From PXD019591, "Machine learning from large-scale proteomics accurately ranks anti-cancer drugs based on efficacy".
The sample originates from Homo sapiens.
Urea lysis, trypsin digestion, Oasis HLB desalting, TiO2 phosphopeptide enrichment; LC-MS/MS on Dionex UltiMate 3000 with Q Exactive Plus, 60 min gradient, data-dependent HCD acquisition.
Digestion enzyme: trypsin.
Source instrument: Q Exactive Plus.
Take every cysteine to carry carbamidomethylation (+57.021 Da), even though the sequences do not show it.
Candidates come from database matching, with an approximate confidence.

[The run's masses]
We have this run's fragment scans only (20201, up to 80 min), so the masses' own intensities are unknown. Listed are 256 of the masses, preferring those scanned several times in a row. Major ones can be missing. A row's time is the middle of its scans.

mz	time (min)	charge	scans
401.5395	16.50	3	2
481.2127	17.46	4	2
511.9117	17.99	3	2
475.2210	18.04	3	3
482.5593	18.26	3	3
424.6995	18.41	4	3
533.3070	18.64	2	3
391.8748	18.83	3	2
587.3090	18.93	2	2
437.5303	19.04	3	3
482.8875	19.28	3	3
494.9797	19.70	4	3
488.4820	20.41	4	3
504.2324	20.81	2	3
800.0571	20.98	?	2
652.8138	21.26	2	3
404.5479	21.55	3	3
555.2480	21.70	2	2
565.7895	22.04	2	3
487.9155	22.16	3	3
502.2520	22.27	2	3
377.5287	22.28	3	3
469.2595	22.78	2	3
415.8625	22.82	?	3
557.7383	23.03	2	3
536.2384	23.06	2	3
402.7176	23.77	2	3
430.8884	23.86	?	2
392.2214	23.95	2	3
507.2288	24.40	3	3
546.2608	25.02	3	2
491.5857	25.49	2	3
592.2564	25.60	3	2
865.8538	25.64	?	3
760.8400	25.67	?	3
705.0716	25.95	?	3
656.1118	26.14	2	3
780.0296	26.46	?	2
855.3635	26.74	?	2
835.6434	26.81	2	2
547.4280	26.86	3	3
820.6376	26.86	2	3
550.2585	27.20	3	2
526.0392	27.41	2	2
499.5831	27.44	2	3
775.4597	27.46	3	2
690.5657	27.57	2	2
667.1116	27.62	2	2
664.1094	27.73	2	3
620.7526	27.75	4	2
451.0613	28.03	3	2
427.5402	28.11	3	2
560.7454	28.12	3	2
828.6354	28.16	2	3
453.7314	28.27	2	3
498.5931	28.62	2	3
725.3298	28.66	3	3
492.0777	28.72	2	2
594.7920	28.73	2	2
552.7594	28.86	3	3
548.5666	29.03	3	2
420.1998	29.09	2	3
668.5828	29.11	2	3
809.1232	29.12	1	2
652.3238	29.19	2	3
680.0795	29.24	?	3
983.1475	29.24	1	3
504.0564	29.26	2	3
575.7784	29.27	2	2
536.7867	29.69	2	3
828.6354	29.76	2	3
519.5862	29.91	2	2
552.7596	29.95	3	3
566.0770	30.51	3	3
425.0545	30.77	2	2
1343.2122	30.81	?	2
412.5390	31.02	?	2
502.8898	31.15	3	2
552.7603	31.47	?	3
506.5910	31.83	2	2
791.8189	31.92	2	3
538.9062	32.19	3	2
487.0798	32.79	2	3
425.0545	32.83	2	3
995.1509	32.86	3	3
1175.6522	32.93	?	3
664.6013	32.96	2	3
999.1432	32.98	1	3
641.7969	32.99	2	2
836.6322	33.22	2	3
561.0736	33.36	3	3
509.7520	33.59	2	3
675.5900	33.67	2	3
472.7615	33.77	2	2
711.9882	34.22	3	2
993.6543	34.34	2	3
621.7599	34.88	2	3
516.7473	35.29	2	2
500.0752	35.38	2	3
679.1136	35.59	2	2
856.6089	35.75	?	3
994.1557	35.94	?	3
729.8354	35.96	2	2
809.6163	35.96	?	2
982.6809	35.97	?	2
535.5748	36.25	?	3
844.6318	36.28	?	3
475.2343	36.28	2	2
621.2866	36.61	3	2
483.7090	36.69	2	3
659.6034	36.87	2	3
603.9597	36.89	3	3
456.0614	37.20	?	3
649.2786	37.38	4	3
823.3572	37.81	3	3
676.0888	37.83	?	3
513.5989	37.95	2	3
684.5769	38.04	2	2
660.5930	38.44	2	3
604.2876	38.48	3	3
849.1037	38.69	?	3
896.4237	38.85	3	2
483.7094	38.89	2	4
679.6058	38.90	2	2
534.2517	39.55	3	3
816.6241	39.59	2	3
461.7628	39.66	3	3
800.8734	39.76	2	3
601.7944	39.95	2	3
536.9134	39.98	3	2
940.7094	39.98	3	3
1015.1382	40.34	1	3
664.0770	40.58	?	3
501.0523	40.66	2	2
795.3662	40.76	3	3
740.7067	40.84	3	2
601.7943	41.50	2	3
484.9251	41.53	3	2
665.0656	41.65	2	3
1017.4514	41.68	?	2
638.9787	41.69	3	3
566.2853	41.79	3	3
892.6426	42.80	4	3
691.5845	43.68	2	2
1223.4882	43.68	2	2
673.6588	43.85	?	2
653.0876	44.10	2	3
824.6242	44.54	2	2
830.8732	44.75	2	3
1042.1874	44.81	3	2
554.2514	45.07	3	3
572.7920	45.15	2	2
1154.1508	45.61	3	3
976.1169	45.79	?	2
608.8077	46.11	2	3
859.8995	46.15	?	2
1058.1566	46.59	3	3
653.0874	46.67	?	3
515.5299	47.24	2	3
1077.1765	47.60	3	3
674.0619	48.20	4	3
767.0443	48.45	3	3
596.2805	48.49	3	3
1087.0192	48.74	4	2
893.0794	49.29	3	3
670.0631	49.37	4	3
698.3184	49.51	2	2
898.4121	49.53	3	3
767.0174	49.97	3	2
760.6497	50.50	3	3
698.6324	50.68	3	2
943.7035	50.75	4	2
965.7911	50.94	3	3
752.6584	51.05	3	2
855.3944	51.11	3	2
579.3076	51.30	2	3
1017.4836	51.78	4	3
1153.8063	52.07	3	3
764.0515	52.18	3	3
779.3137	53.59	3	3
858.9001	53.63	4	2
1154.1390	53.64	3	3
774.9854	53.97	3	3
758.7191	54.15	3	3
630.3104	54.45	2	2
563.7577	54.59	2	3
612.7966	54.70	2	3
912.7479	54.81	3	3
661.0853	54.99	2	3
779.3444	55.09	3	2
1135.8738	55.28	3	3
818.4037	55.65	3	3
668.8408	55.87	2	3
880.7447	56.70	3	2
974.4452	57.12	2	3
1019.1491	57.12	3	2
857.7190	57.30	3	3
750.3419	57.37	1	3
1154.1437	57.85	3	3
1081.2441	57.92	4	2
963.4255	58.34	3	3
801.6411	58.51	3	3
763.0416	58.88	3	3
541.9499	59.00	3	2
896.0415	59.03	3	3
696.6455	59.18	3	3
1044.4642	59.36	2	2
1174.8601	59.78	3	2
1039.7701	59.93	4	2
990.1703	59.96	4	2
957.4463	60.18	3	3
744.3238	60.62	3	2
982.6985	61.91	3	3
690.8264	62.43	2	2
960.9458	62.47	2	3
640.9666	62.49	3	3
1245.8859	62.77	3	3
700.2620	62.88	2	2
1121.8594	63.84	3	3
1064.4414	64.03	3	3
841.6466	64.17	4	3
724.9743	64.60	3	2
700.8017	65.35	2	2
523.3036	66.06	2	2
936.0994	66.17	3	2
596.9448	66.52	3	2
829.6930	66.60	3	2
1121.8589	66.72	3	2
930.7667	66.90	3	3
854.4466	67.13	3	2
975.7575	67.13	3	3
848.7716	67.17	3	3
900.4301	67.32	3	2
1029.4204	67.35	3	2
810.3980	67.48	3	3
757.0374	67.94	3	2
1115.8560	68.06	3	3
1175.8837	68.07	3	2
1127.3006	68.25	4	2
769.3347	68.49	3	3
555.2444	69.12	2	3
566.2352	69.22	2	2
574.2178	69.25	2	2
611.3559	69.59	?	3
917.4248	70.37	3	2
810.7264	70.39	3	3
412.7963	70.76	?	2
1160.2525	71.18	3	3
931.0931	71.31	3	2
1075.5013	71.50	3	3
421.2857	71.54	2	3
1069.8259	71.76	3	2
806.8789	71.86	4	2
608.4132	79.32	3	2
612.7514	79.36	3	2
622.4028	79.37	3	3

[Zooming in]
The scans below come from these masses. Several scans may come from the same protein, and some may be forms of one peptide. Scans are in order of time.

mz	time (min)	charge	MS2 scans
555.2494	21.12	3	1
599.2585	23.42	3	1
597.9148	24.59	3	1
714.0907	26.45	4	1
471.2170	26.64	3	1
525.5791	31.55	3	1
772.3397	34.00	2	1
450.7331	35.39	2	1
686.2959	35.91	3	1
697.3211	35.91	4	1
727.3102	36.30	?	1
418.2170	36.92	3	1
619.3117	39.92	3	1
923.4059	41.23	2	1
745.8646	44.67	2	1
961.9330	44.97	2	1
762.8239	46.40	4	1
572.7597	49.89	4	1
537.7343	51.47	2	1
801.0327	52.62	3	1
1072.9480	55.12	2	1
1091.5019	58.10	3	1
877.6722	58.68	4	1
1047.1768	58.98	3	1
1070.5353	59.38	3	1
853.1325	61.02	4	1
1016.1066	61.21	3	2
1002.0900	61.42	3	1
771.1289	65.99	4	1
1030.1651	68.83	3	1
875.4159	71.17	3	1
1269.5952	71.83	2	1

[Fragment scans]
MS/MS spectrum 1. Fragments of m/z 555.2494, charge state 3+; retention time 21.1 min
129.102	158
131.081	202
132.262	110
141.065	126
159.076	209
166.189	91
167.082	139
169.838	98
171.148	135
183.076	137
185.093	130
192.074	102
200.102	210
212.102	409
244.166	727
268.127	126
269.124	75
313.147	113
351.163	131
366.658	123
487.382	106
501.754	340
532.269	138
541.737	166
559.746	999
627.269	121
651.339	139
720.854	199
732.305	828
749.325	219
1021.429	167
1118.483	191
Peptide call: ASAQSTPSTTPHSS(+79.97)PK
Conf.: 0.75
Could also be: ASAQSTPSTTPHS(+79.97)SPK, 0.15
Protein: Putative monooxygenase p33MONOX (KIAA1191, Q96A73)
Explained peaks, assuming the first: 244.166 -> y2, 732.305 -> y6, 366.658 -> y6++, 1021.429 -> y9, 1118.483 -> y10, 559.746 -> y10++, 159.076 -> b2, 129.102 -> y1-H2O, 141.065 -> b2-H2O, 212.102 -> b3-H2O, 131.081 -> a2, 167.082 -> int. PS-H2O, 185.093 -> int. PS, 200.102 -> int. AQ

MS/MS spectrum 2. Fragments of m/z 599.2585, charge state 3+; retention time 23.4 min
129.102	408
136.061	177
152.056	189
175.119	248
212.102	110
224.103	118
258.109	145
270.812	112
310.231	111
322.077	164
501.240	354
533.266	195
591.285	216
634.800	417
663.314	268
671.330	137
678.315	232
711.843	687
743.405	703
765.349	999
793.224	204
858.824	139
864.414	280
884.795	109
Peptide call: SSTPGS(+79.97)PTHVSSGSNASR
Conf.: 0.95
Protein: HUWE1-associated protein modifying stress responses 1 (HAPSTR1, Q14CZ0)
Explained peaks: 175.119 -> y1, 591.285 -> y6, 678.315 -> y7, 765.349 -> y8, 864.414 -> y9, 501.240 -> y10++, 634.800 -> y13-H3PO4++, 663.314 -> y14-H3PO4++, 711.843 -> y15-H3PO4++, 258.109 -> b3-H2O, 322.077 -> int. PGS(+79.97)

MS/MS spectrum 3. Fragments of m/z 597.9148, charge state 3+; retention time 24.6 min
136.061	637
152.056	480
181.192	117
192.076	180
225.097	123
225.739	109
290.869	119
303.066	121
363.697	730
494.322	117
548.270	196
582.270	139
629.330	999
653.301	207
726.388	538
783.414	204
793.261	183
Peptide call: HSSTGDS(+79.97)ADAGPPAAGSAR
Conf.: 0.25
Could also be: HSS(+79.97)TGDSADAGPPAAGSAR, 0.25; HSST(+79.97)GDSADAGPPAAGSAR, 0.10
Protein: Capping protein-inhibiting regulator of actin dynamics (CRACD, Q6ZU35), if the peptide is right
Explained peaks, assuming the first: 629.330 -> y7, 726.388 -> y8, 363.697 -> y8++, 783.414 -> y9, 225.097 -> b2

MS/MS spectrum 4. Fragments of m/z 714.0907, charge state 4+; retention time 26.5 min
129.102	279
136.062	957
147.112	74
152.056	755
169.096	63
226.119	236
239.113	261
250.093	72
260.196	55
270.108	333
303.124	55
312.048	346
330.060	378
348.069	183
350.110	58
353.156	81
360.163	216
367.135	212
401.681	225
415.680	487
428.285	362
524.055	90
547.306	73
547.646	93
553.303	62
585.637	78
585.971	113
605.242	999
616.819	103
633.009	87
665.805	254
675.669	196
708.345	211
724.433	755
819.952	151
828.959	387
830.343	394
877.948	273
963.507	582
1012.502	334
Peptide call: THNHDPQPGDPNSRPSS(+79.97)PKPAQPALK
Conf.: 0.60
Could also be: THNHDPQPGDPNSRPS(+79.97)SPKPAQPALK, 0.20; THNHDPQPGDPNS(+79.97)RPSSPKPAQPALK, 0.15
Protein: Epidermal growth factor receptor kinase substrate 8-like protein 3 (EPS8L3, Q8TE67)
Explained peaks, assuming the first: 147.112 -> y1, 260.196 -> y2, 428.285 -> y4, 724.433 -> y7, 877.948 -> y16++, 585.637 -> y16+++, 1012.502 -> y19++, 239.113 -> b2, 353.156 -> b3, 605.242 -> b5, 303.124 -> b5++, 415.680 -> b7++, 129.102 -> y1-H2O, 828.959 -> y16-H3PO4++, 963.507 -> y19-H3PO4++, 169.096 -> int. PA, 226.119 -> int. PQ, 270.108 -> int. PGD, 367.135 -> int. NHD, 585.971 -> y16+++ isotope

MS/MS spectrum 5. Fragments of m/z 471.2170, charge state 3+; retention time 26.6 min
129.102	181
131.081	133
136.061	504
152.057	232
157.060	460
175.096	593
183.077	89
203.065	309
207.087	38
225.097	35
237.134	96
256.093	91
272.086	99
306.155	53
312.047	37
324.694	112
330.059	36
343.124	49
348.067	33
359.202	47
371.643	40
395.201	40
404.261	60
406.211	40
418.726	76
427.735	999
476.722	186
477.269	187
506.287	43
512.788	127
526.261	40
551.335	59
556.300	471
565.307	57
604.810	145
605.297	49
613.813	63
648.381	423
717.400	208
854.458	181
Peptide call: SDSAVHS(+79.97)PFTKR
Conf.: 0.99
Protein: Ubiquitin-associated protein 2-like (UBAP2L, Q14157)
Explained peaks: 404.261 -> y3, 648.381 -> y5, 324.694 -> y5++, 476.722 -> y7++, 526.261 -> y8++, 203.065 -> b2, 717.400 -> y6-H3PO4, 359.202 -> y6-H3PO4++, 854.458 -> y7-H3PO4, 427.735 -> y7-H3PO4++, 477.269 -> y8-H3PO4++, 512.788 -> y9-H3PO4++, 556.300 -> y10-H3PO4++, 613.813 -> y11-H3PO4++, 272.086 -> b3-H2O, 343.124 -> b4-H2O, 237.134 -> int. VH, 395.201 -> int. SAVH

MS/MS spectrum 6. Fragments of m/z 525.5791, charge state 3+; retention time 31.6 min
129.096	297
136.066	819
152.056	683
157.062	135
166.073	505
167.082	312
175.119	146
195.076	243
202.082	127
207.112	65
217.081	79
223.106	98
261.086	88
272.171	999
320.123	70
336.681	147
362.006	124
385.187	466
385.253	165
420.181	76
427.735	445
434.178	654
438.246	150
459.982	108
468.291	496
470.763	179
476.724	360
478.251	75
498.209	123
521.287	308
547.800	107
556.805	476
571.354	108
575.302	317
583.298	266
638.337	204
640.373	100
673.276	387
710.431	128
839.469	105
Peptide call: NSYATTENKT(+79.97)LPR
Conf.: 0.99
Protein: BAR/IMD domain-containing adapter protein 2 (BAIAP2, Q9UQB8)
Explained peaks: 175.119 -> y1, 272.171 -> y2, 385.253 -> y3, 202.082 -> b2, 468.291 -> y4-H3PO4, 710.431 -> y6-H3PO4, 839.469 -> y7-H3PO4, 470.763 -> y8-H3PO4++, 521.287 -> y9-H3PO4++, 556.805 -> y10-H3PO4++, 638.337 -> y11-H3PO4++

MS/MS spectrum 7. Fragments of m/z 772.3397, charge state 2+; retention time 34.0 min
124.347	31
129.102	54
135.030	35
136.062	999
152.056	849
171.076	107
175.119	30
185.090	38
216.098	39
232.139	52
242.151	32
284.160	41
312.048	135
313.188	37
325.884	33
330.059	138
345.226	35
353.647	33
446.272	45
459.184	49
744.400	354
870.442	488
Peptide call: SSNTSVGS(+79.97)PSNTIGR
Conf.: 0.90
Protein: CLIP-associating protein 1 (CLASP1, Q7Z460)
Explained peaks: 175.119 -> y1, 232.139 -> y2, 345.226 -> y3, 446.272 -> y4, 744.400 -> y7, 870.442 -> y9-H3PO4, 459.184 -> b5-H2O

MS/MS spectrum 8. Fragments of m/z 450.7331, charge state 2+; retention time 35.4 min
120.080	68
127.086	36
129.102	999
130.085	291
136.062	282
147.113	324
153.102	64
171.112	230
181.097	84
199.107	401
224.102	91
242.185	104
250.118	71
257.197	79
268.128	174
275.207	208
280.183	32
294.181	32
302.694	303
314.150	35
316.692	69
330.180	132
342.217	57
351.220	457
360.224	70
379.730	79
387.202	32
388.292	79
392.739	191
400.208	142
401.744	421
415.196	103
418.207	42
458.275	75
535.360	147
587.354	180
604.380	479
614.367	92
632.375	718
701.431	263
Peptide call: TPS(+79.97)FLKK
Conf.: 0.98
Protein: Alpha-adducin (ADD1, P35611) (or a close relative)
Explained peaks: 147.113 -> y1, 275.207 -> y2, 388.292 -> y3, 535.360 -> y4, 400.208 -> y6++, 199.107 -> b2, 129.102 -> y1-H2O, 130.085 -> y1-NH3, 257.197 -> y2-H2O, 604.380 -> y5-H3PO4, 302.694 -> y5-H3PO4++, 701.431 -> y6-H3PO4, 351.220 -> y6-H3PO4++, 181.097 -> b2-H2O, 268.128 -> b3-H3PO4, 415.196 -> b4-H3PO4, 171.112 -> a2, 401.744 -> p-H3PO4++, 242.185 -> int. LK, 120.080 -> imm F

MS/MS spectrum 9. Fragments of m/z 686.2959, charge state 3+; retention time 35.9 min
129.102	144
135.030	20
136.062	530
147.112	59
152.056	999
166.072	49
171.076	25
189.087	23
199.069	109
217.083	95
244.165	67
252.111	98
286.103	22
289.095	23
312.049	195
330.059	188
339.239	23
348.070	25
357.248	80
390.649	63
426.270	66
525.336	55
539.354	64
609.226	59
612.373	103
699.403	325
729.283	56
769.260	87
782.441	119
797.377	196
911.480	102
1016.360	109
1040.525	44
Peptide call: NHSDSSTSESEVSSVS(+79.97)PLK
Conf.: 0.90
Protein: Serine/threonine-protein phosphatase 4 regulatory subunit 2 (PPP4R2, Q9NY27)
Explained peaks: 147.112 -> y1, 357.248 -> y3, 797.377 -> y7, 252.111 -> b2, 729.283 -> b7, 129.102 -> y1-H2O, 339.239 -> y3-H2O, 426.270 -> y4-H3PO4, 525.336 -> y5-H3PO4, 612.373 -> y6-H3PO4, 699.403 -> y7-H3PO4

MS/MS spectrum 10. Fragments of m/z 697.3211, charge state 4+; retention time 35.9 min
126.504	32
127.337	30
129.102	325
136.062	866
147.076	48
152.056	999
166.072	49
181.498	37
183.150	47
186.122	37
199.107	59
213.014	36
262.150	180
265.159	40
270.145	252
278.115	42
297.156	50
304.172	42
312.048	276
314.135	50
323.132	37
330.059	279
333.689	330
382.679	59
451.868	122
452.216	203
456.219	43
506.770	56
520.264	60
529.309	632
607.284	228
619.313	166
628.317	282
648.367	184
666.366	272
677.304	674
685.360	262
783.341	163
Peptide call: SSLPLDHGSPAQENPESEKSS(+79.97)PAVSR
Conf.: 0.50
Could also be: SSLPLDHGSPAQENPESEKS(+79.97)SPAVSR, 0.10
Protein: DENN domain-containing protein 4C (DENND4C, Q5VZ89), if the peptide is right
Explained peaks, assuming the first: 262.150 -> y2, 529.309 -> y5, 265.159 -> y5++, 783.341 -> y7, 456.219 -> y8++, 677.304 -> y12++, 451.868 -> y12+++, 685.360 -> y7-H3PO4, 628.317 -> y12-H3PO4++, 270.145 -> b3-H2O, 147.076 -> a2, 297.156 -> int. PAQ, 314.135 -> int. PES, 607.284 -> int. PLDHGS

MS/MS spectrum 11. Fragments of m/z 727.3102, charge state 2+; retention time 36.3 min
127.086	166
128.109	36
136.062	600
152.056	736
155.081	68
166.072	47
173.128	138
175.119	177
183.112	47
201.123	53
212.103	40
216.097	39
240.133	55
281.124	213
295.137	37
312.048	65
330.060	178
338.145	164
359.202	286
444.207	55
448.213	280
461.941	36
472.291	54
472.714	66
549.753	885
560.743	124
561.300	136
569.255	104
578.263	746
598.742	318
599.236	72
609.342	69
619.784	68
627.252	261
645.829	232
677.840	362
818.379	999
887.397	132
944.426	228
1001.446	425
Peptide call: VTGPGGS(+79.97)PCLGSER
Conf.: 0.99
Protein: Protein lin-28 homolog B (LIN28B, Q6ZN17)
Explained peaks: 175.119 -> y1, 448.213 -> y4, 561.300 -> y5, 818.379 -> y7, 598.742 -> y11++, 627.252 -> y12++, 201.123 -> b2, 887.397 -> y8-H3PO4, 444.207 -> y8-H3PO4++, 944.426 -> y9-H3PO4, 472.714 -> y9-H3PO4++, 1001.446 -> y10-H3PO4, 549.753 -> y11-H3PO4++, 578.263 -> y12-H3PO4++, 183.112 -> b2-H2O, 240.133 -> b3-H2O, 173.128 -> a2, 127.086 -> int. GP-CO, 155.081 -> int. GP, 212.103 -> int. GPG

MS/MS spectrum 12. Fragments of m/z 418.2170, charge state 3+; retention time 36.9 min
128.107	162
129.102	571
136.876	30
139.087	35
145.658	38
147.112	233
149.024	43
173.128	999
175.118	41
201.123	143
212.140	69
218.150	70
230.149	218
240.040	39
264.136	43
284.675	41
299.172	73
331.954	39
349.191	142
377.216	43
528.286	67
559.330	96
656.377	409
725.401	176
Peptide call: SITKS(+79.97)PPLMAK
Conf.: 0.90
Protein: DENN domain-containing protein 4C (DENND4C, Q5VZ89)
Explained peaks: 147.112 -> y1, 218.150 -> y2, 349.191 -> y3, 559.330 -> y5, 656.377 -> y6, 201.123 -> b2, 129.102 -> y1-H2O, 725.401 -> y7-H3PO4, 173.128 -> a2, 212.140 -> int. TK-H2O, 230.149 -> int. TK

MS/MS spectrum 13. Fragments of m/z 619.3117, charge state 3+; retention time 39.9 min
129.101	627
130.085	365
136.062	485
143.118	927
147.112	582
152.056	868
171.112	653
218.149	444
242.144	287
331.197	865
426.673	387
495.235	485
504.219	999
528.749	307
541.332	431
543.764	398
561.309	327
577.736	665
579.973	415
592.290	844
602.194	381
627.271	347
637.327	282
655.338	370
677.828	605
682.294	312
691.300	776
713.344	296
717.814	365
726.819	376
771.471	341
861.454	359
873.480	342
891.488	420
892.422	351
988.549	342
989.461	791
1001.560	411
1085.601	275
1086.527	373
Peptide call: AVATSTAAPPPPSS(+79.97)PLPSK
Conf.: 0.75
Could also be: AVATSTAAPPPPS(+79.97)SPLPSK, 0.10
Protein: Ubiquitin-associated protein 2-like (UBAP2L, Q14157)
Explained peaks, assuming the first: 147.112 -> y1, 331.197 -> y3, 541.332 -> y5, 892.422 -> y8, 989.461 -> y9, 495.235 -> y9++, 1086.527 -> y10, 543.764 -> y10++, 592.290 -> y11++, 171.112 -> b2, 129.101 -> y1-H2O, 130.085 -> y1-NH3, 691.300 -> y6-NH3, 891.488 -> y9-H3PO4, 988.549 -> y10-H3PO4, 1085.601 -> y11-H3PO4, 655.338 -> b8-H2O, 143.118 -> a2

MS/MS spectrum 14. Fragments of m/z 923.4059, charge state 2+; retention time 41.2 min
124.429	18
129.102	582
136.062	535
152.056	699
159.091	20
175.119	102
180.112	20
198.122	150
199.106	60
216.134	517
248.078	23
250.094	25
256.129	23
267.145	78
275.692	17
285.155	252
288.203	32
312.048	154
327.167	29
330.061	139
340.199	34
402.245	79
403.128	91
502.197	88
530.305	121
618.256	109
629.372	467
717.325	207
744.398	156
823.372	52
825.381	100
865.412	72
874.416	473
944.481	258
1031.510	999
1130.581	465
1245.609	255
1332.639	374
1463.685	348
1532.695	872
Peptide call: SKS(+79.97)MSDVSAEDVQNLR
Conf.: 0.98
Protein: LIM domain only protein 7 (LMO7, Q8WWI1)
Explained peaks: 175.119 -> y1, 288.203 -> y2, 402.245 -> y3, 530.305 -> y4, 629.372 -> y5, 744.398 -> y6, 944.481 -> y8, 1031.510 -> y9, 1130.581 -> y10, 1245.609 -> y11, 1332.639 -> y12, 1463.685 -> y13, 216.134 -> b2, 1532.695 -> y14-H3PO4, 198.122 -> b2-H2O, 199.106 -> b2-NH3, 285.155 -> b3-H3PO4, 618.256 -> b6-H3PO4, 717.325 -> b7-H3PO4, 874.416 -> p-H3PO4++

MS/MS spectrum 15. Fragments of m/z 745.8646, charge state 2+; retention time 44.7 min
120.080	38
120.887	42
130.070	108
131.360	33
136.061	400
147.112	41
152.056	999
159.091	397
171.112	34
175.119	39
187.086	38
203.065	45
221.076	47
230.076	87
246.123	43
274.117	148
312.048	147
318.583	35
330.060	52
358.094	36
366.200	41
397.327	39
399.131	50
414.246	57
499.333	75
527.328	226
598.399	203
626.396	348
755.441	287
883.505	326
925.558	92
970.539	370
Peptide call: RVSAIVEQSWNDS
Conf.: 0.99
Protein: Ubiquitin-conjugating enzyme E2 B (UBE2B, P63146)
Explained peaks: 221.076 -> y2, 414.246 -> b4, 527.328 -> b5, 626.396 -> b6, 755.441 -> b7, 883.505 -> b8, 970.539 -> b9, 203.065 -> y2-H2O, 499.333 -> a5, 598.399 -> a6, 230.076 -> int. ND, 246.123 -> int. SW-CO, 274.117 -> int. SW, 159.091 -> imm W

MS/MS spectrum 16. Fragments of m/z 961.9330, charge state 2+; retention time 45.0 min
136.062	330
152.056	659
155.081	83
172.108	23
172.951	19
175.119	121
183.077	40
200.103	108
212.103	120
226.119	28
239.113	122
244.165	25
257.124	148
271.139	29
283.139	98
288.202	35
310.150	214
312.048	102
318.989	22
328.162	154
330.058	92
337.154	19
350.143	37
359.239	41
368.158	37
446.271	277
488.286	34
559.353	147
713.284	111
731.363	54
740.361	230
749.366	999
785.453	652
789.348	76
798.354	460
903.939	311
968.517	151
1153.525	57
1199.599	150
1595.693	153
Peptide call: QAGAPGGSSGSGGS(+79.97)PELSALR
Conf.: 0.98
Protein: Angiomotin-like protein 2 (AMOTL2, Q9Y2J4)
Explained peaks: 175.119 -> y1, 288.202 -> y2, 359.239 -> y3, 446.271 -> y4, 559.353 -> y5, 785.453 -> y7, 1153.525 -> y11, 1595.693 -> y17, 798.354 -> y17++, 200.103 -> b2, 257.124 -> b3, 328.162 -> b4, 968.517 -> y10-H3PO4, 1199.599 -> y13-H3PO4, 749.366 -> y17-H3PO4++, 789.348 -> y17-H2O++, 183.077 -> b2-NH3, 239.113 -> b3-H2O, 310.150 -> b4-H2O, 172.108 -> a2, 155.081 -> int. PG, 212.103 -> int. PGG, 226.119 -> int. GAP, 283.139 -> int. GAPG

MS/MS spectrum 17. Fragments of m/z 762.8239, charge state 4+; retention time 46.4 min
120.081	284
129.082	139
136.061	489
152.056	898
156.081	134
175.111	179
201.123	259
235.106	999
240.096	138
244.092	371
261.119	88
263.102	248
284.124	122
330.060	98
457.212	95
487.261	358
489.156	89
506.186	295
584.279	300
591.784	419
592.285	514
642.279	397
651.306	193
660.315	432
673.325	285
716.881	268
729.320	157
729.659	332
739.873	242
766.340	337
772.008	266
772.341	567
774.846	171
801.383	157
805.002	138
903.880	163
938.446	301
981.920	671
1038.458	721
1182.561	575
Peptide call: DFQDIQQLSS(+79.97)EENDHPFHQGEGPGTR
Conf.: 0.55
Could also be: DFQDIQQLS(+79.97)SEENDHPFHQGEGPGTR, 0.35
Protein: Asialoglycoprotein receptor 2 (ASGR2, P07307)
Explained peaks, assuming the first: 487.261 -> y5, 673.325 -> y7, 801.383 -> y8, 938.446 -> y9, 1182.561 -> y11, 591.784 -> y11++, 660.315 -> y12++, 774.846 -> y14++, 903.880 -> y16++, 263.102 -> b2, 506.186 -> b4, 651.306 -> y12-H2O++, 766.340 -> y14-NH3++, 981.920 -> y18-H3PO4++, 1038.458 -> y19-H3PO4++, 489.156 -> b4-NH3, 729.320 -> b6-H2O, 235.106 -> a2, 201.123 -> int. LS, 244.092 -> int. QD, 284.124 -> int. EGP, 120.081 -> imm F, 592.285 -> y11++ isotope

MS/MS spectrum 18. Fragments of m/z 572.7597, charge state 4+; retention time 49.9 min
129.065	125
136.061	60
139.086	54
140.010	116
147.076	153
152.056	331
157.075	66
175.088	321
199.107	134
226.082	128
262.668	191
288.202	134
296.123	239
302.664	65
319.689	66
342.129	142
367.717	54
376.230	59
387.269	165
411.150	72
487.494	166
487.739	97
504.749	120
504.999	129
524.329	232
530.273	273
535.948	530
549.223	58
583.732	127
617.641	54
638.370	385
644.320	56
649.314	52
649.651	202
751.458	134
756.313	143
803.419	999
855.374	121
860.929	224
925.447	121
Peptide call: SSS(+79.97)PEDPERDEEVLNHVLR
Conf.: 0.60
Could also be: SS(+79.97)SPEDPERDEEVLNHVLR, 0.25; S(+79.97)SSPEDPERDEEVLNHVLR, 0.15
Protein: Epidermal growth factor receptor kinase substrate 8-like protein 3 (EPS8L3, Q8TE67)
Explained peaks, assuming the first: 288.202 -> y2, 387.269 -> y3, 524.329 -> y4, 262.668 -> y4++, 638.370 -> y5, 319.689 -> y5++, 751.458 -> y6, 376.230 -> y6++, 803.419 -> y13++, 535.948 -> y13+++, 860.929 -> y14++, 925.447 -> y15++, 649.651 -> y16+++, 487.494 -> y16++++, 367.717 -> y6-NH3++, 147.076 -> a2, 342.129 -> int. PED, 756.313 -> int. PERDEE

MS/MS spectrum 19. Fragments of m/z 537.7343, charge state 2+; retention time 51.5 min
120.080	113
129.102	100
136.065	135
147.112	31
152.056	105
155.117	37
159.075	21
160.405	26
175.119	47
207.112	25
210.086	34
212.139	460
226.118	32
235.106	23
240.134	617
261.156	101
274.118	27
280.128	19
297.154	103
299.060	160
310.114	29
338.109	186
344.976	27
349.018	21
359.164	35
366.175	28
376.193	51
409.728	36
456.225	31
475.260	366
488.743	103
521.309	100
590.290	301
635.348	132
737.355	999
Peptide call: S(+79.97)GIFDVNSR
Conf.: 0.99
Protein: DENN domain-containing protein 4C (DENND4C, Q5VZ89)
Explained peaks: 175.119 -> y1, 376.193 -> y3, 475.260 -> y4, 590.290 -> y5, 737.355 -> y6, 338.109 -> b3, 359.164 -> y3-NH3, 240.134 -> b3-H3PO4, 310.114 -> a3, 488.743 -> p-H3PO4++, 120.080 -> imm F

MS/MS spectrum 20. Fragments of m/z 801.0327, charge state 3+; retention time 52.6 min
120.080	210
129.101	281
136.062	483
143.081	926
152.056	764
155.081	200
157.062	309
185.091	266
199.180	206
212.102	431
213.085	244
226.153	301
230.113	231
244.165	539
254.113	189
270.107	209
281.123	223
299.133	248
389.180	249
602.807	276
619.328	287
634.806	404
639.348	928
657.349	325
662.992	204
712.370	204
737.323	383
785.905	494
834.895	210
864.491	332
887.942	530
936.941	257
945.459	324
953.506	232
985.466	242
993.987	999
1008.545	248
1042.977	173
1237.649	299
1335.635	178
Peptide call: AASSPDGFFWTQGSPKPGTAS(+79.97)PK
Conf.: 0.85
Could also be: AASSPDGFFWTQGSPKPGT(+79.97)ASPK, 0.15
Protein: Inactive tyrosine-protein kinase PRAG1 (PRAG1, Q86YV5)
Explained peaks, assuming the first: 244.165 -> y2, 737.323 -> y7, 1335.635 -> y13, 834.895 -> y15++, 936.941 -> y17++, 1042.977 -> y19++, 143.081 -> b2, 230.113 -> b3, 129.101 -> y1-H2O, 226.153 -> y2-H2O, 639.348 -> y7-H3PO4, 864.491 -> y9-H3PO4, 945.459 -> y9-NH3, 1008.545 -> y11-H3PO4, 1237.649 -> y13-H3PO4, 619.328 -> y13-H3PO4++, 712.370 -> y14-H3PO4++, 785.905 -> y15-H3PO4++, 887.942 -> y17-H3PO4++, 993.987 -> y19-H3PO4++, 212.102 -> b3-H2O, 299.133 -> b4-H2O, 155.081 -> int. PG, 185.091 -> int. SP, 213.085 -> int. PD, 270.107 -> int. PDG, 120.080 -> imm F

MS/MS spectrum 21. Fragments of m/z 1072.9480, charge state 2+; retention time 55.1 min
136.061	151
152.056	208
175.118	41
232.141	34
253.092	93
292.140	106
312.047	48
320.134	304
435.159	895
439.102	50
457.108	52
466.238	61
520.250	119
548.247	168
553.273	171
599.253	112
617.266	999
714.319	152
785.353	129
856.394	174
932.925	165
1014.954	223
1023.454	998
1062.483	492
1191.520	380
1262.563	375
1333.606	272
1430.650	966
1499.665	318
Peptide call: (-17.03)-QAHDLS(+79.97)PAAESSSTFSFSGR
Conf.: 0.99
Protein: Isoform 2 of Supervillin (SVIL, O95425-2) (or a close relative)
Explained peaks: 175.118 -> y1, 232.141 -> y2, 466.238 -> y4, 553.273 -> y5, 1062.483 -> y10, 1191.520 -> y11, 1262.563 -> y12, 1333.606 -> y13, 1430.650 -> y14, 320.134 -> b3, 435.159 -> b4, 548.247 -> b5, 1499.665 -> y15-H3PO4, 932.925 -> y18-H3PO4++, 617.266 -> b6-H3PO4, 714.319 -> b7-H3PO4, 785.353 -> b8-H3PO4, 856.394 -> b9-H3PO4, 292.140 -> a3, 520.250 -> a5, 253.092 -> int. HD

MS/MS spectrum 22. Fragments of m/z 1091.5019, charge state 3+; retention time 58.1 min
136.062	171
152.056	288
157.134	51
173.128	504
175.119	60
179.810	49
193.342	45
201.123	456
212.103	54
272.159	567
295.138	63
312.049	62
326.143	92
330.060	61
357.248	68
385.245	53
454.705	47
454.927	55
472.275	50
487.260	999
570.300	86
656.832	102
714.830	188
Peptide call: TVAISDAAQLPHDYCTTPGGTLFSTT(+79.97)PGGTR
Conf.: 0.60
Could also be: TVAISDAAQLPHDYCTTPGGTLFS(+79.97)TTPGGTR, 0.20; TVAISDAAQLPHDYCTTPGGTLFST(+79.97)TPGGTR, 0.05
Protein: Eukaryotic translation initiation factor 4E-binding protein 2 (EIF4EBP2, Q13542)
Explained peaks, assuming the first: 175.119 -> y1, 487.260 -> y5, 714.830 -> y14++, 201.123 -> b2, 272.159 -> b3, 385.245 -> b4, 472.275 -> b5, 570.300 -> y6-H3PO4, 173.128 -> a2, 357.248 -> a4, 212.103 -> int. PGG

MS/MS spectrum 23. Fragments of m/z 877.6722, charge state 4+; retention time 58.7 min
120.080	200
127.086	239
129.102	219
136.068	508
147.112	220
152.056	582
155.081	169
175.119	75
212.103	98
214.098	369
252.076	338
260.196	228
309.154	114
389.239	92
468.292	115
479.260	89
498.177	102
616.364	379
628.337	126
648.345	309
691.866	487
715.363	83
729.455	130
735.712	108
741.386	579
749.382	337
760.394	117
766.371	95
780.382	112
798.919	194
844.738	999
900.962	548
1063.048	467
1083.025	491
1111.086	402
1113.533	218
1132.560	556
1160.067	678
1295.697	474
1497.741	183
Peptide call: KEELGASS(+79.97)PSYGPPNLGFVDSPSSGTHLGGLELK
Conf.: 0.55
Could also be: KEELGASSPSY(+79.97)GPPNLGFVDSPSSGTHLGGLELK, 0.20; KEELGASSPS(+79.97)YGPPNLGFVDSPSSGTHLGGLELK, 0.10
Protein: Histone-lysine N-methyltransferase 2D (KMT2D, O14686)
Explained peaks, assuming the first: 147.112 -> y1, 260.196 -> y2, 389.239 -> y3, 616.364 -> y6, 729.455 -> y7, 1295.697 -> y13, 648.345 -> y13++, 691.866 -> y14++, 1497.741 -> y15, 749.382 -> y15++, 798.919 -> y16++, 900.962 -> y18++, 1063.048 -> y21++, 741.386 -> y22+++, 760.394 -> y23+++, 628.337 -> b6, 715.363 -> b7, 129.102 -> y1-H2O, 127.086 -> int. GP-CO, 155.081 -> int. GP, 212.103 -> int. PN, 309.154 -> int. PPN, 479.260 -> int. PPNLG, 120.080 -> imm F

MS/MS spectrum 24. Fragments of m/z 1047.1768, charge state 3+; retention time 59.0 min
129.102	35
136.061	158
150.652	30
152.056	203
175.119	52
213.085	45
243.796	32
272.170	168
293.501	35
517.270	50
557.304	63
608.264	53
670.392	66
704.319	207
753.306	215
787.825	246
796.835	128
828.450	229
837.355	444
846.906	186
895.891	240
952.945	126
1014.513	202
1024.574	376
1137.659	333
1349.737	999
Peptide call: RRS(+79.97)QFFEQGSSDSVVPDLPVPTISAPSR
Conf.: 0.55
Could also be: RRSQFFEQGS(+79.97)SDSVVPDLPVPTISAPSR, 0.25; RRSQFFEQGSS(+79.97)DSVVPDLPVPTISAPSR, 0.15
Protein: LIM domain only protein 7 (LMO7, Q8WWI1)
Explained peaks, assuming the first: 175.119 -> y1, 517.270 -> y5, 828.450 -> y8, 1024.574 -> y10, 1137.659 -> y11, 1349.737 -> y13, 608.264 -> b4, 753.306 -> b12++, 895.891 -> b15++, 704.319 -> b12-H3PO4++, 787.825 -> b13-H2O++, 837.355 -> b14-H2O++, 846.906 -> b15-H3PO4++, 952.945 -> b17-H3PO4++, 1014.513 -> p-H3PO4+++, 213.085 -> int. PD

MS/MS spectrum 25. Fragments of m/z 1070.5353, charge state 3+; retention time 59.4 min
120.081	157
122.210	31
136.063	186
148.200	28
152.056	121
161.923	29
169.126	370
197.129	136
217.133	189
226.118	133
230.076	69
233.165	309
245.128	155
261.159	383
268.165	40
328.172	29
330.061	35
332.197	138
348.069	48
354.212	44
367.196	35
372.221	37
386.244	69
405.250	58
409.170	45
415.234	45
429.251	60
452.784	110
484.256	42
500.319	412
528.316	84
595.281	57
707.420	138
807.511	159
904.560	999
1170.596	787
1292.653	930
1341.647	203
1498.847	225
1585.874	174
Peptide call: LFAPVPFPS(+79.97)GSTEDVSPSGPQQPPPLPQKK
Conf.: 0.30
Could also be: LFAPVPFPSGS(+79.97)TEDVSPSGPQQPPPLPQKK, 0.30; LFAPVPFPSGST(+79.97)EDVSPSGPQQPPPLPQKK, 0.15; LFAPVPFPSGSTEDVS(+79.97)PSGPQQPPPLPQKK, 0.10
Protein: Inactive tyrosine-protein kinase PRAG1 (PRAG1, Q86YV5)
Explained peaks, assuming the first: 500.319 -> y4, 807.511 -> y7, 904.560 -> y8, 452.784 -> y8++, 1498.847 -> y14, 1585.874 -> y15, 1341.647 -> y25++, 261.159 -> b2, 332.197 -> b3, 429.251 -> b4, 528.316 -> b5, 386.244 -> y3-NH3, 1170.596 -> y23-H3PO4++, 1292.653 -> y25-H3PO4++, 233.165 -> a2, 197.129 -> int. PV, 217.133 -> int. PF-CO, 226.118 -> int. PQ, 245.128 -> int. PF, 268.165 -> int. APV, 354.212 -> int. PQK, 405.250 -> int. PPPL, 415.234 -> int. FAPV, 595.281 -> int. PSGPQQ, 120.081 -> imm F

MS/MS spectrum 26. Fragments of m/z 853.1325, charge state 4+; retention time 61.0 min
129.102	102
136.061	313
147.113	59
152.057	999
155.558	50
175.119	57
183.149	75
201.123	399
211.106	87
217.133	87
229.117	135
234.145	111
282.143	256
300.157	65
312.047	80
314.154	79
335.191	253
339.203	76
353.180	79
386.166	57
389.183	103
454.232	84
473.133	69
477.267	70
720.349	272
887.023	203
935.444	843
Peptide call: EVAATEEDVTRLPS(+79.97)PTS(+79.97)PFSSLSQDQAATSK
Conf.: 0.35
Could also be: EVAATEEDVTRLPS(+79.97)PTSPFS(+79.97)SLSQDQAATSK, 0.10; EVAATEEDVTRLPSPTS(+79.97)PFS(+79.97)SLSQDQAATSK, 0.10
Protein: LIM domain only protein 7 (LMO7, Q8WWI1), if the peptide is right
Explained peaks, assuming the first: 147.113 -> y1, 234.145 -> y2, 335.191 -> y3, 477.267 -> y5, 720.349 -> y7, 935.444 -> y9, 229.117 -> b2, 300.157 -> b3, 129.102 -> y1-H2O, 211.106 -> b2-H2O, 282.143 -> b3-H2O, 353.180 -> b4-H2O, 454.232 -> b5-H2O, 201.123 -> a2, 386.166 -> int. DQAA

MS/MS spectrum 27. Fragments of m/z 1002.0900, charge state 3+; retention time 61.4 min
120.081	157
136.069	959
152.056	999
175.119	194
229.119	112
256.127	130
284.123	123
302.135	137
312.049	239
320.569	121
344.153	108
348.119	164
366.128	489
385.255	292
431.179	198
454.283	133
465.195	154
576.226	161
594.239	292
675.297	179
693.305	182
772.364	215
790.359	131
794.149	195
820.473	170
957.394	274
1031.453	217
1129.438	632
Peptide call: YSDVEVPASVTGYSFASDGDSGTCS(+79.97)PLR
Conf.: 0.85
Protein: Alpha-adducin (ADD1, P35611)
Explained peaks: 175.119 -> y1, 385.255 -> y3, 957.394 -> y8, 1129.438 -> y10, 366.128 -> b3, 465.195 -> b4, 594.239 -> b5, 693.305 -> b6, 790.359 -> b7, 454.283 -> y4-H3PO4, 1031.453 -> y10-H3PO4, 348.119 -> b3-H2O, 576.226 -> b5-H2O, 675.297 -> b6-H2O, 229.119 -> int. VE, 256.127 -> int. PAS, 284.123 -> int. SDV-H2O, 302.135 -> int. SDV, 431.179 -> int. SDVE, 120.081 -> imm F

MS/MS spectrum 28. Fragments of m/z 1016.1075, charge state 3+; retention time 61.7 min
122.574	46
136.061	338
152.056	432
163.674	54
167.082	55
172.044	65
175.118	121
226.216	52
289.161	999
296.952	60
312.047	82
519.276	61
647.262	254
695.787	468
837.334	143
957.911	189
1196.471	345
Peptide call: GAINMGDAFSPAPAGNQGPPPMMGMNMN(+0.98)NR
Conf.: 0.55
Protein: Paraspeckle component 1 (PSPC1, Q8WXF1), if the peptide is right
Explained peaks: 175.118 -> y1, 289.161 -> y2, 837.334 -> y7, 1196.471 -> y10, 647.262 -> y11++, 695.787 -> y12++, 957.911 -> y18++

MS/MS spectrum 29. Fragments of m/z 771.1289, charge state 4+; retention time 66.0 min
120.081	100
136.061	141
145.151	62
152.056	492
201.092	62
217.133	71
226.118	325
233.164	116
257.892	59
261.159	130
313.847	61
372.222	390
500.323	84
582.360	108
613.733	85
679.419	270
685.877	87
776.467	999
Peptide call: LFAPVPFPSGSTEDVS(+79.97)PSGPQQPPPLPQK
Conf.: 0.35
Could also be: LFAPVPFPS(+79.97)GSTEDVSPSGPQQPPPLPQK, 0.10; LFAPVPFPSGS(+79.97)TEDVSPSGPQQPPPLPQK, 0.10
Protein: Inactive tyrosine-protein kinase PRAG1 (PRAG1, Q86YV5), if the peptide is right
Explained peaks, assuming the first: 372.222 -> y3, 582.360 -> y5, 679.419 -> y6, 776.467 -> y7, 685.877 -> y13++, 261.159 -> b2, 233.164 -> a2, 226.118 -> int. PQ, 120.081 -> imm F

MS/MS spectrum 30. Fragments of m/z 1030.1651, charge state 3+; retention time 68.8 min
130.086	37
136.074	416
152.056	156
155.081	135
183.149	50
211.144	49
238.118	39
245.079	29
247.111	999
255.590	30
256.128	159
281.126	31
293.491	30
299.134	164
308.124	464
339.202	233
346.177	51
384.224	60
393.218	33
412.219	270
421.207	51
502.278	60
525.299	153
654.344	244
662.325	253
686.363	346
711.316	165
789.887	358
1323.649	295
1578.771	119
Peptide call: SGYIPSNILEPLQPGTPGTQGQS(+79.97)PSRVPM
Conf.: 0.85
Protein: Epidermal growth factor receptor kinase substrate 8-like protein 3 (EPS8L3, Q8TE67)
Explained peaks: 247.111 -> y2, 346.177 -> y3, 502.278 -> y4, 686.363 -> y6, 711.316 -> y13++, 308.124 -> b3, 421.207 -> b4, 1323.649 -> y13-H3PO4, 662.325 -> y13-H3PO4++, 1578.771 -> y16-H3PO4, 789.887 -> y16-H3PO4++, 155.081 -> int. PG, 183.149 -> int. IP-CO, 211.144 -> int. IP, 238.118 -> int. PGT-H2O, 256.128 -> int. PGT, 281.126 -> int. PSN-H2O, 299.134 -> int. PSN, 339.202 -> int. PLQ, 412.219 -> int. IPSN, 525.299 -> int. PSNIL, 654.344 -> int. PSNILE, 136.074 -> imm Y

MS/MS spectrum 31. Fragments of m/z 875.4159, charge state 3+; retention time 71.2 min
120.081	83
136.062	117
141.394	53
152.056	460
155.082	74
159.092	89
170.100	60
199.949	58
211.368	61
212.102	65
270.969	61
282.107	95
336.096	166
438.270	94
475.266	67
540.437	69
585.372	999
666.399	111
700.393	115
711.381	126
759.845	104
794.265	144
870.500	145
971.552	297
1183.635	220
Peptide call: FLQTEDSWVPAS(+79.97)PDTGLDPLTVR
Conf.: 0.50
Could also be: FLQTEDS(+79.97)WVPASPDTGLDPLTVR, 0.05
Protein: Ribonuclease P protein subunit p25-like protein (RPP25L, Q8N5L8), if the peptide is right
Explained peaks, assuming the first: 585.372 -> y5, 700.393 -> y6, 870.500 -> y8, 971.552 -> y9, 1183.635 -> y11, 336.096 -> int. PAS(+79.97), 120.081 -> imm F, 159.092 -> imm W

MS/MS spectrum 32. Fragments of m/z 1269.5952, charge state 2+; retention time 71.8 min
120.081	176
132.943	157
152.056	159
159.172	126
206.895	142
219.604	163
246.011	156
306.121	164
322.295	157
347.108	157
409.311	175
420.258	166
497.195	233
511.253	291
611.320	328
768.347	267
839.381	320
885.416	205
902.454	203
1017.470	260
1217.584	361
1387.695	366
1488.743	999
Peptide call: VS(+79.97)LGGDGAEAITGLTVDQYGMLYK
Conf.: 0.90
Protein: Ataxin-1-like (ATXN1L, P0C7T5)
Explained peaks: 611.320 -> y5, 902.454 -> y7, 1017.470 -> y8, 1217.584 -> y10, 1387.695 -> y12, 1488.743 -> y13, 885.416 -> y7-NH3, 511.253 -> b6-H3PO4, 768.347 -> b9-H3PO4, 839.381 -> b10-H3PO4

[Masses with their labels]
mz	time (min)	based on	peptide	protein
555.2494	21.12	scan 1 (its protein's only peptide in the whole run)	ASAQSTPSTTPHSS(+79.97)PK (site uncertain)	KIAA1191 (rests on one peptide)
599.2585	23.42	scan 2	SSTPGS(+79.97)PTHVSSGSNASR	HAPSTR1
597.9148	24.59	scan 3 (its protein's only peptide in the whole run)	HSSTGDS(+79.97)ADAGPPAAGSAR (only a guess)	CRACD, if the peptide is right (rests on one peptide)
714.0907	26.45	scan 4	THNHDPQPGDPNSRPSS(+79.97)PKPAQPALK (site uncertain)	EPS8L3
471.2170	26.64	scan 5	SDSAVHS(+79.97)PFTKR	UBAP2L
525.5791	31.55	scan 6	NSYATTENKT(+79.97)LPR	BAIAP2
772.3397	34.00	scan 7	SSNTSVGS(+79.97)PSNTIGR	CLASP1
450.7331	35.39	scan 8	TPS(+79.97)FLKK	ADD1 (or a close relative)
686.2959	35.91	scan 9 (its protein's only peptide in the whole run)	NHSDSSTSESEVSSVS(+79.97)PLK	PPP4R2 (rests on one peptide)
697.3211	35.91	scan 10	SSLPLDHGSPAQENPESEKSS(+79.97)PAVSR (only a guess)	DENND4C, if the peptide is right
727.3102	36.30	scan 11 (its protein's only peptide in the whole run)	VTGPGGS(+79.97)PCLGSER	LIN28B (rests on one peptide)
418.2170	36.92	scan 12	SITKS(+79.97)PPLMAK	DENND4C
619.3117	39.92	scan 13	AVATSTAAPPPPSS(+79.97)PLPSK (site uncertain)	UBAP2L
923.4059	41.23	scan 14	SKS(+79.97)MSDVSAEDVQNLR	LMO7
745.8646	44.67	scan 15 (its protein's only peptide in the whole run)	RVSAIVEQSWNDS	UBE2B (rests on one peptide)
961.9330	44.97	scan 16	QAGAPGGSSGSGGS(+79.97)PELSALR	AMOTL2
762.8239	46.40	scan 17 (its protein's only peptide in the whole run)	DFQDIQQLSS(+79.97)EENDHPFHQGEGPGTR (site uncertain)	ASGR2 (rests on one peptide)
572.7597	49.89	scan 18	SSS(+79.97)PEDPERDEEVLNHVLR (site uncertain)	EPS8L3
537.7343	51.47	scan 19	S(+79.97)GIFDVNSR	DENND4C
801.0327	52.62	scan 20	AASSPDGFFWTQGSPKPGTAS(+79.97)PK (site uncertain)	PRAG1
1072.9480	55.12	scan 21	(-17.03)-QAHDLS(+79.97)PAAESSSTFSFSGR	SVIL (or a close relative)
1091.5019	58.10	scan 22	TVAISDAAQLPHDYCTTPGGTLFSTT(+79.97)PGGTR (site uncertain)	EIF4EBP2
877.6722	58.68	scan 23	KEELGASS(+79.97)PSYGPPNLGFVDSPSSGTHLGGLELK (site uncertain)	KMT2D
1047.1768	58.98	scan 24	RRS(+79.97)QFFEQGSSDSVVPDLPVPTISAPSR (site uncertain)	LMO7
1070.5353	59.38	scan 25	LFAPVPFPS(+79.97)GSTEDVSPSGPQQPPPLPQKK (site uncertain)	PRAG1
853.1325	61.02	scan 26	EVAATEEDVTRLPS(+79.97)PTS(+79.97)PFSSLSQDQAATSK (only a guess)	LMO7, if the peptide is right
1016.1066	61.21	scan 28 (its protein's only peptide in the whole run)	GAINMGDAFSPAPAGNQGPPPMMGMNMN(+0.98)NR (uncertain)	PSPC1, if the peptide is right (rests on one peptide)
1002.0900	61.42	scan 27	YSDVEVPASVTGYSFASDGDSGTCS(+79.97)PLR	ADD1
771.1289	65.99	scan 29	LFAPVPFPSGSTEDVS(+79.97)PSGPQQPPPLPQK (only a guess)	PRAG1, if the peptide is right
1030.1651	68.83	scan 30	SGYIPSNILEPLQPGTPGTQGQS(+79.97)PSRVPM	EPS8L3
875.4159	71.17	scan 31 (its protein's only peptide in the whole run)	FLQTEDSWVPAS(+79.97)PDTGLDPLTVR (only a guess)	RPP25L, if the peptide is right (rests on one peptide)
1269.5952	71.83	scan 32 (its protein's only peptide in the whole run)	VS(+79.97)LGGDGAEAITGLTVDQYGMLYK	ATXN1L (rests on one peptide)

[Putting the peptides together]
- Scans 4, 18 and 30: 3 peptides of Epidermal growth factor receptor kinase substrate 8-like protein 3 (EPS8L3, Q8TE67). These scans cover residues 229-247, 429-454 and 496-524 of its 593 residues.
- Scans 5 and 13: 2 peptides of Ubiquitin-associated protein 2-like (UBAP2L, Q14157). These scans cover residues 410-421 and 441-459 of its 1087 residues.
- Scans 8 and 27: 2 peptides of Alpha-adducin (ADD1, P35611). These scans cover residues 407-434 and 724-730 of its 737 residues. 1 of the peptides could also come from a close relative.
- Scans 12 and 19: 2 peptides of DENN domain-containing protein 4C (DENND4C, Q5VZ89). These scans cover residues 737-747 and 989-997 of its 1909 residues. Scan 10 may belong here too.
- Scans 14 and 24: 2 peptides of LIM domain only protein 7 (LMO7, Q8WWI1). These scans cover residues 702-717 and 1195-1222 of its 1683 residues. Scan 26 may belong here too.
- Scans 20 and 25: 2 peptides of Inactive tyrosine-protein kinase PRAG1 (PRAG1, Q86YV5). These scans cover residues 790-819 and 824-846 of its 1406 residues. Scan 29 may belong here too.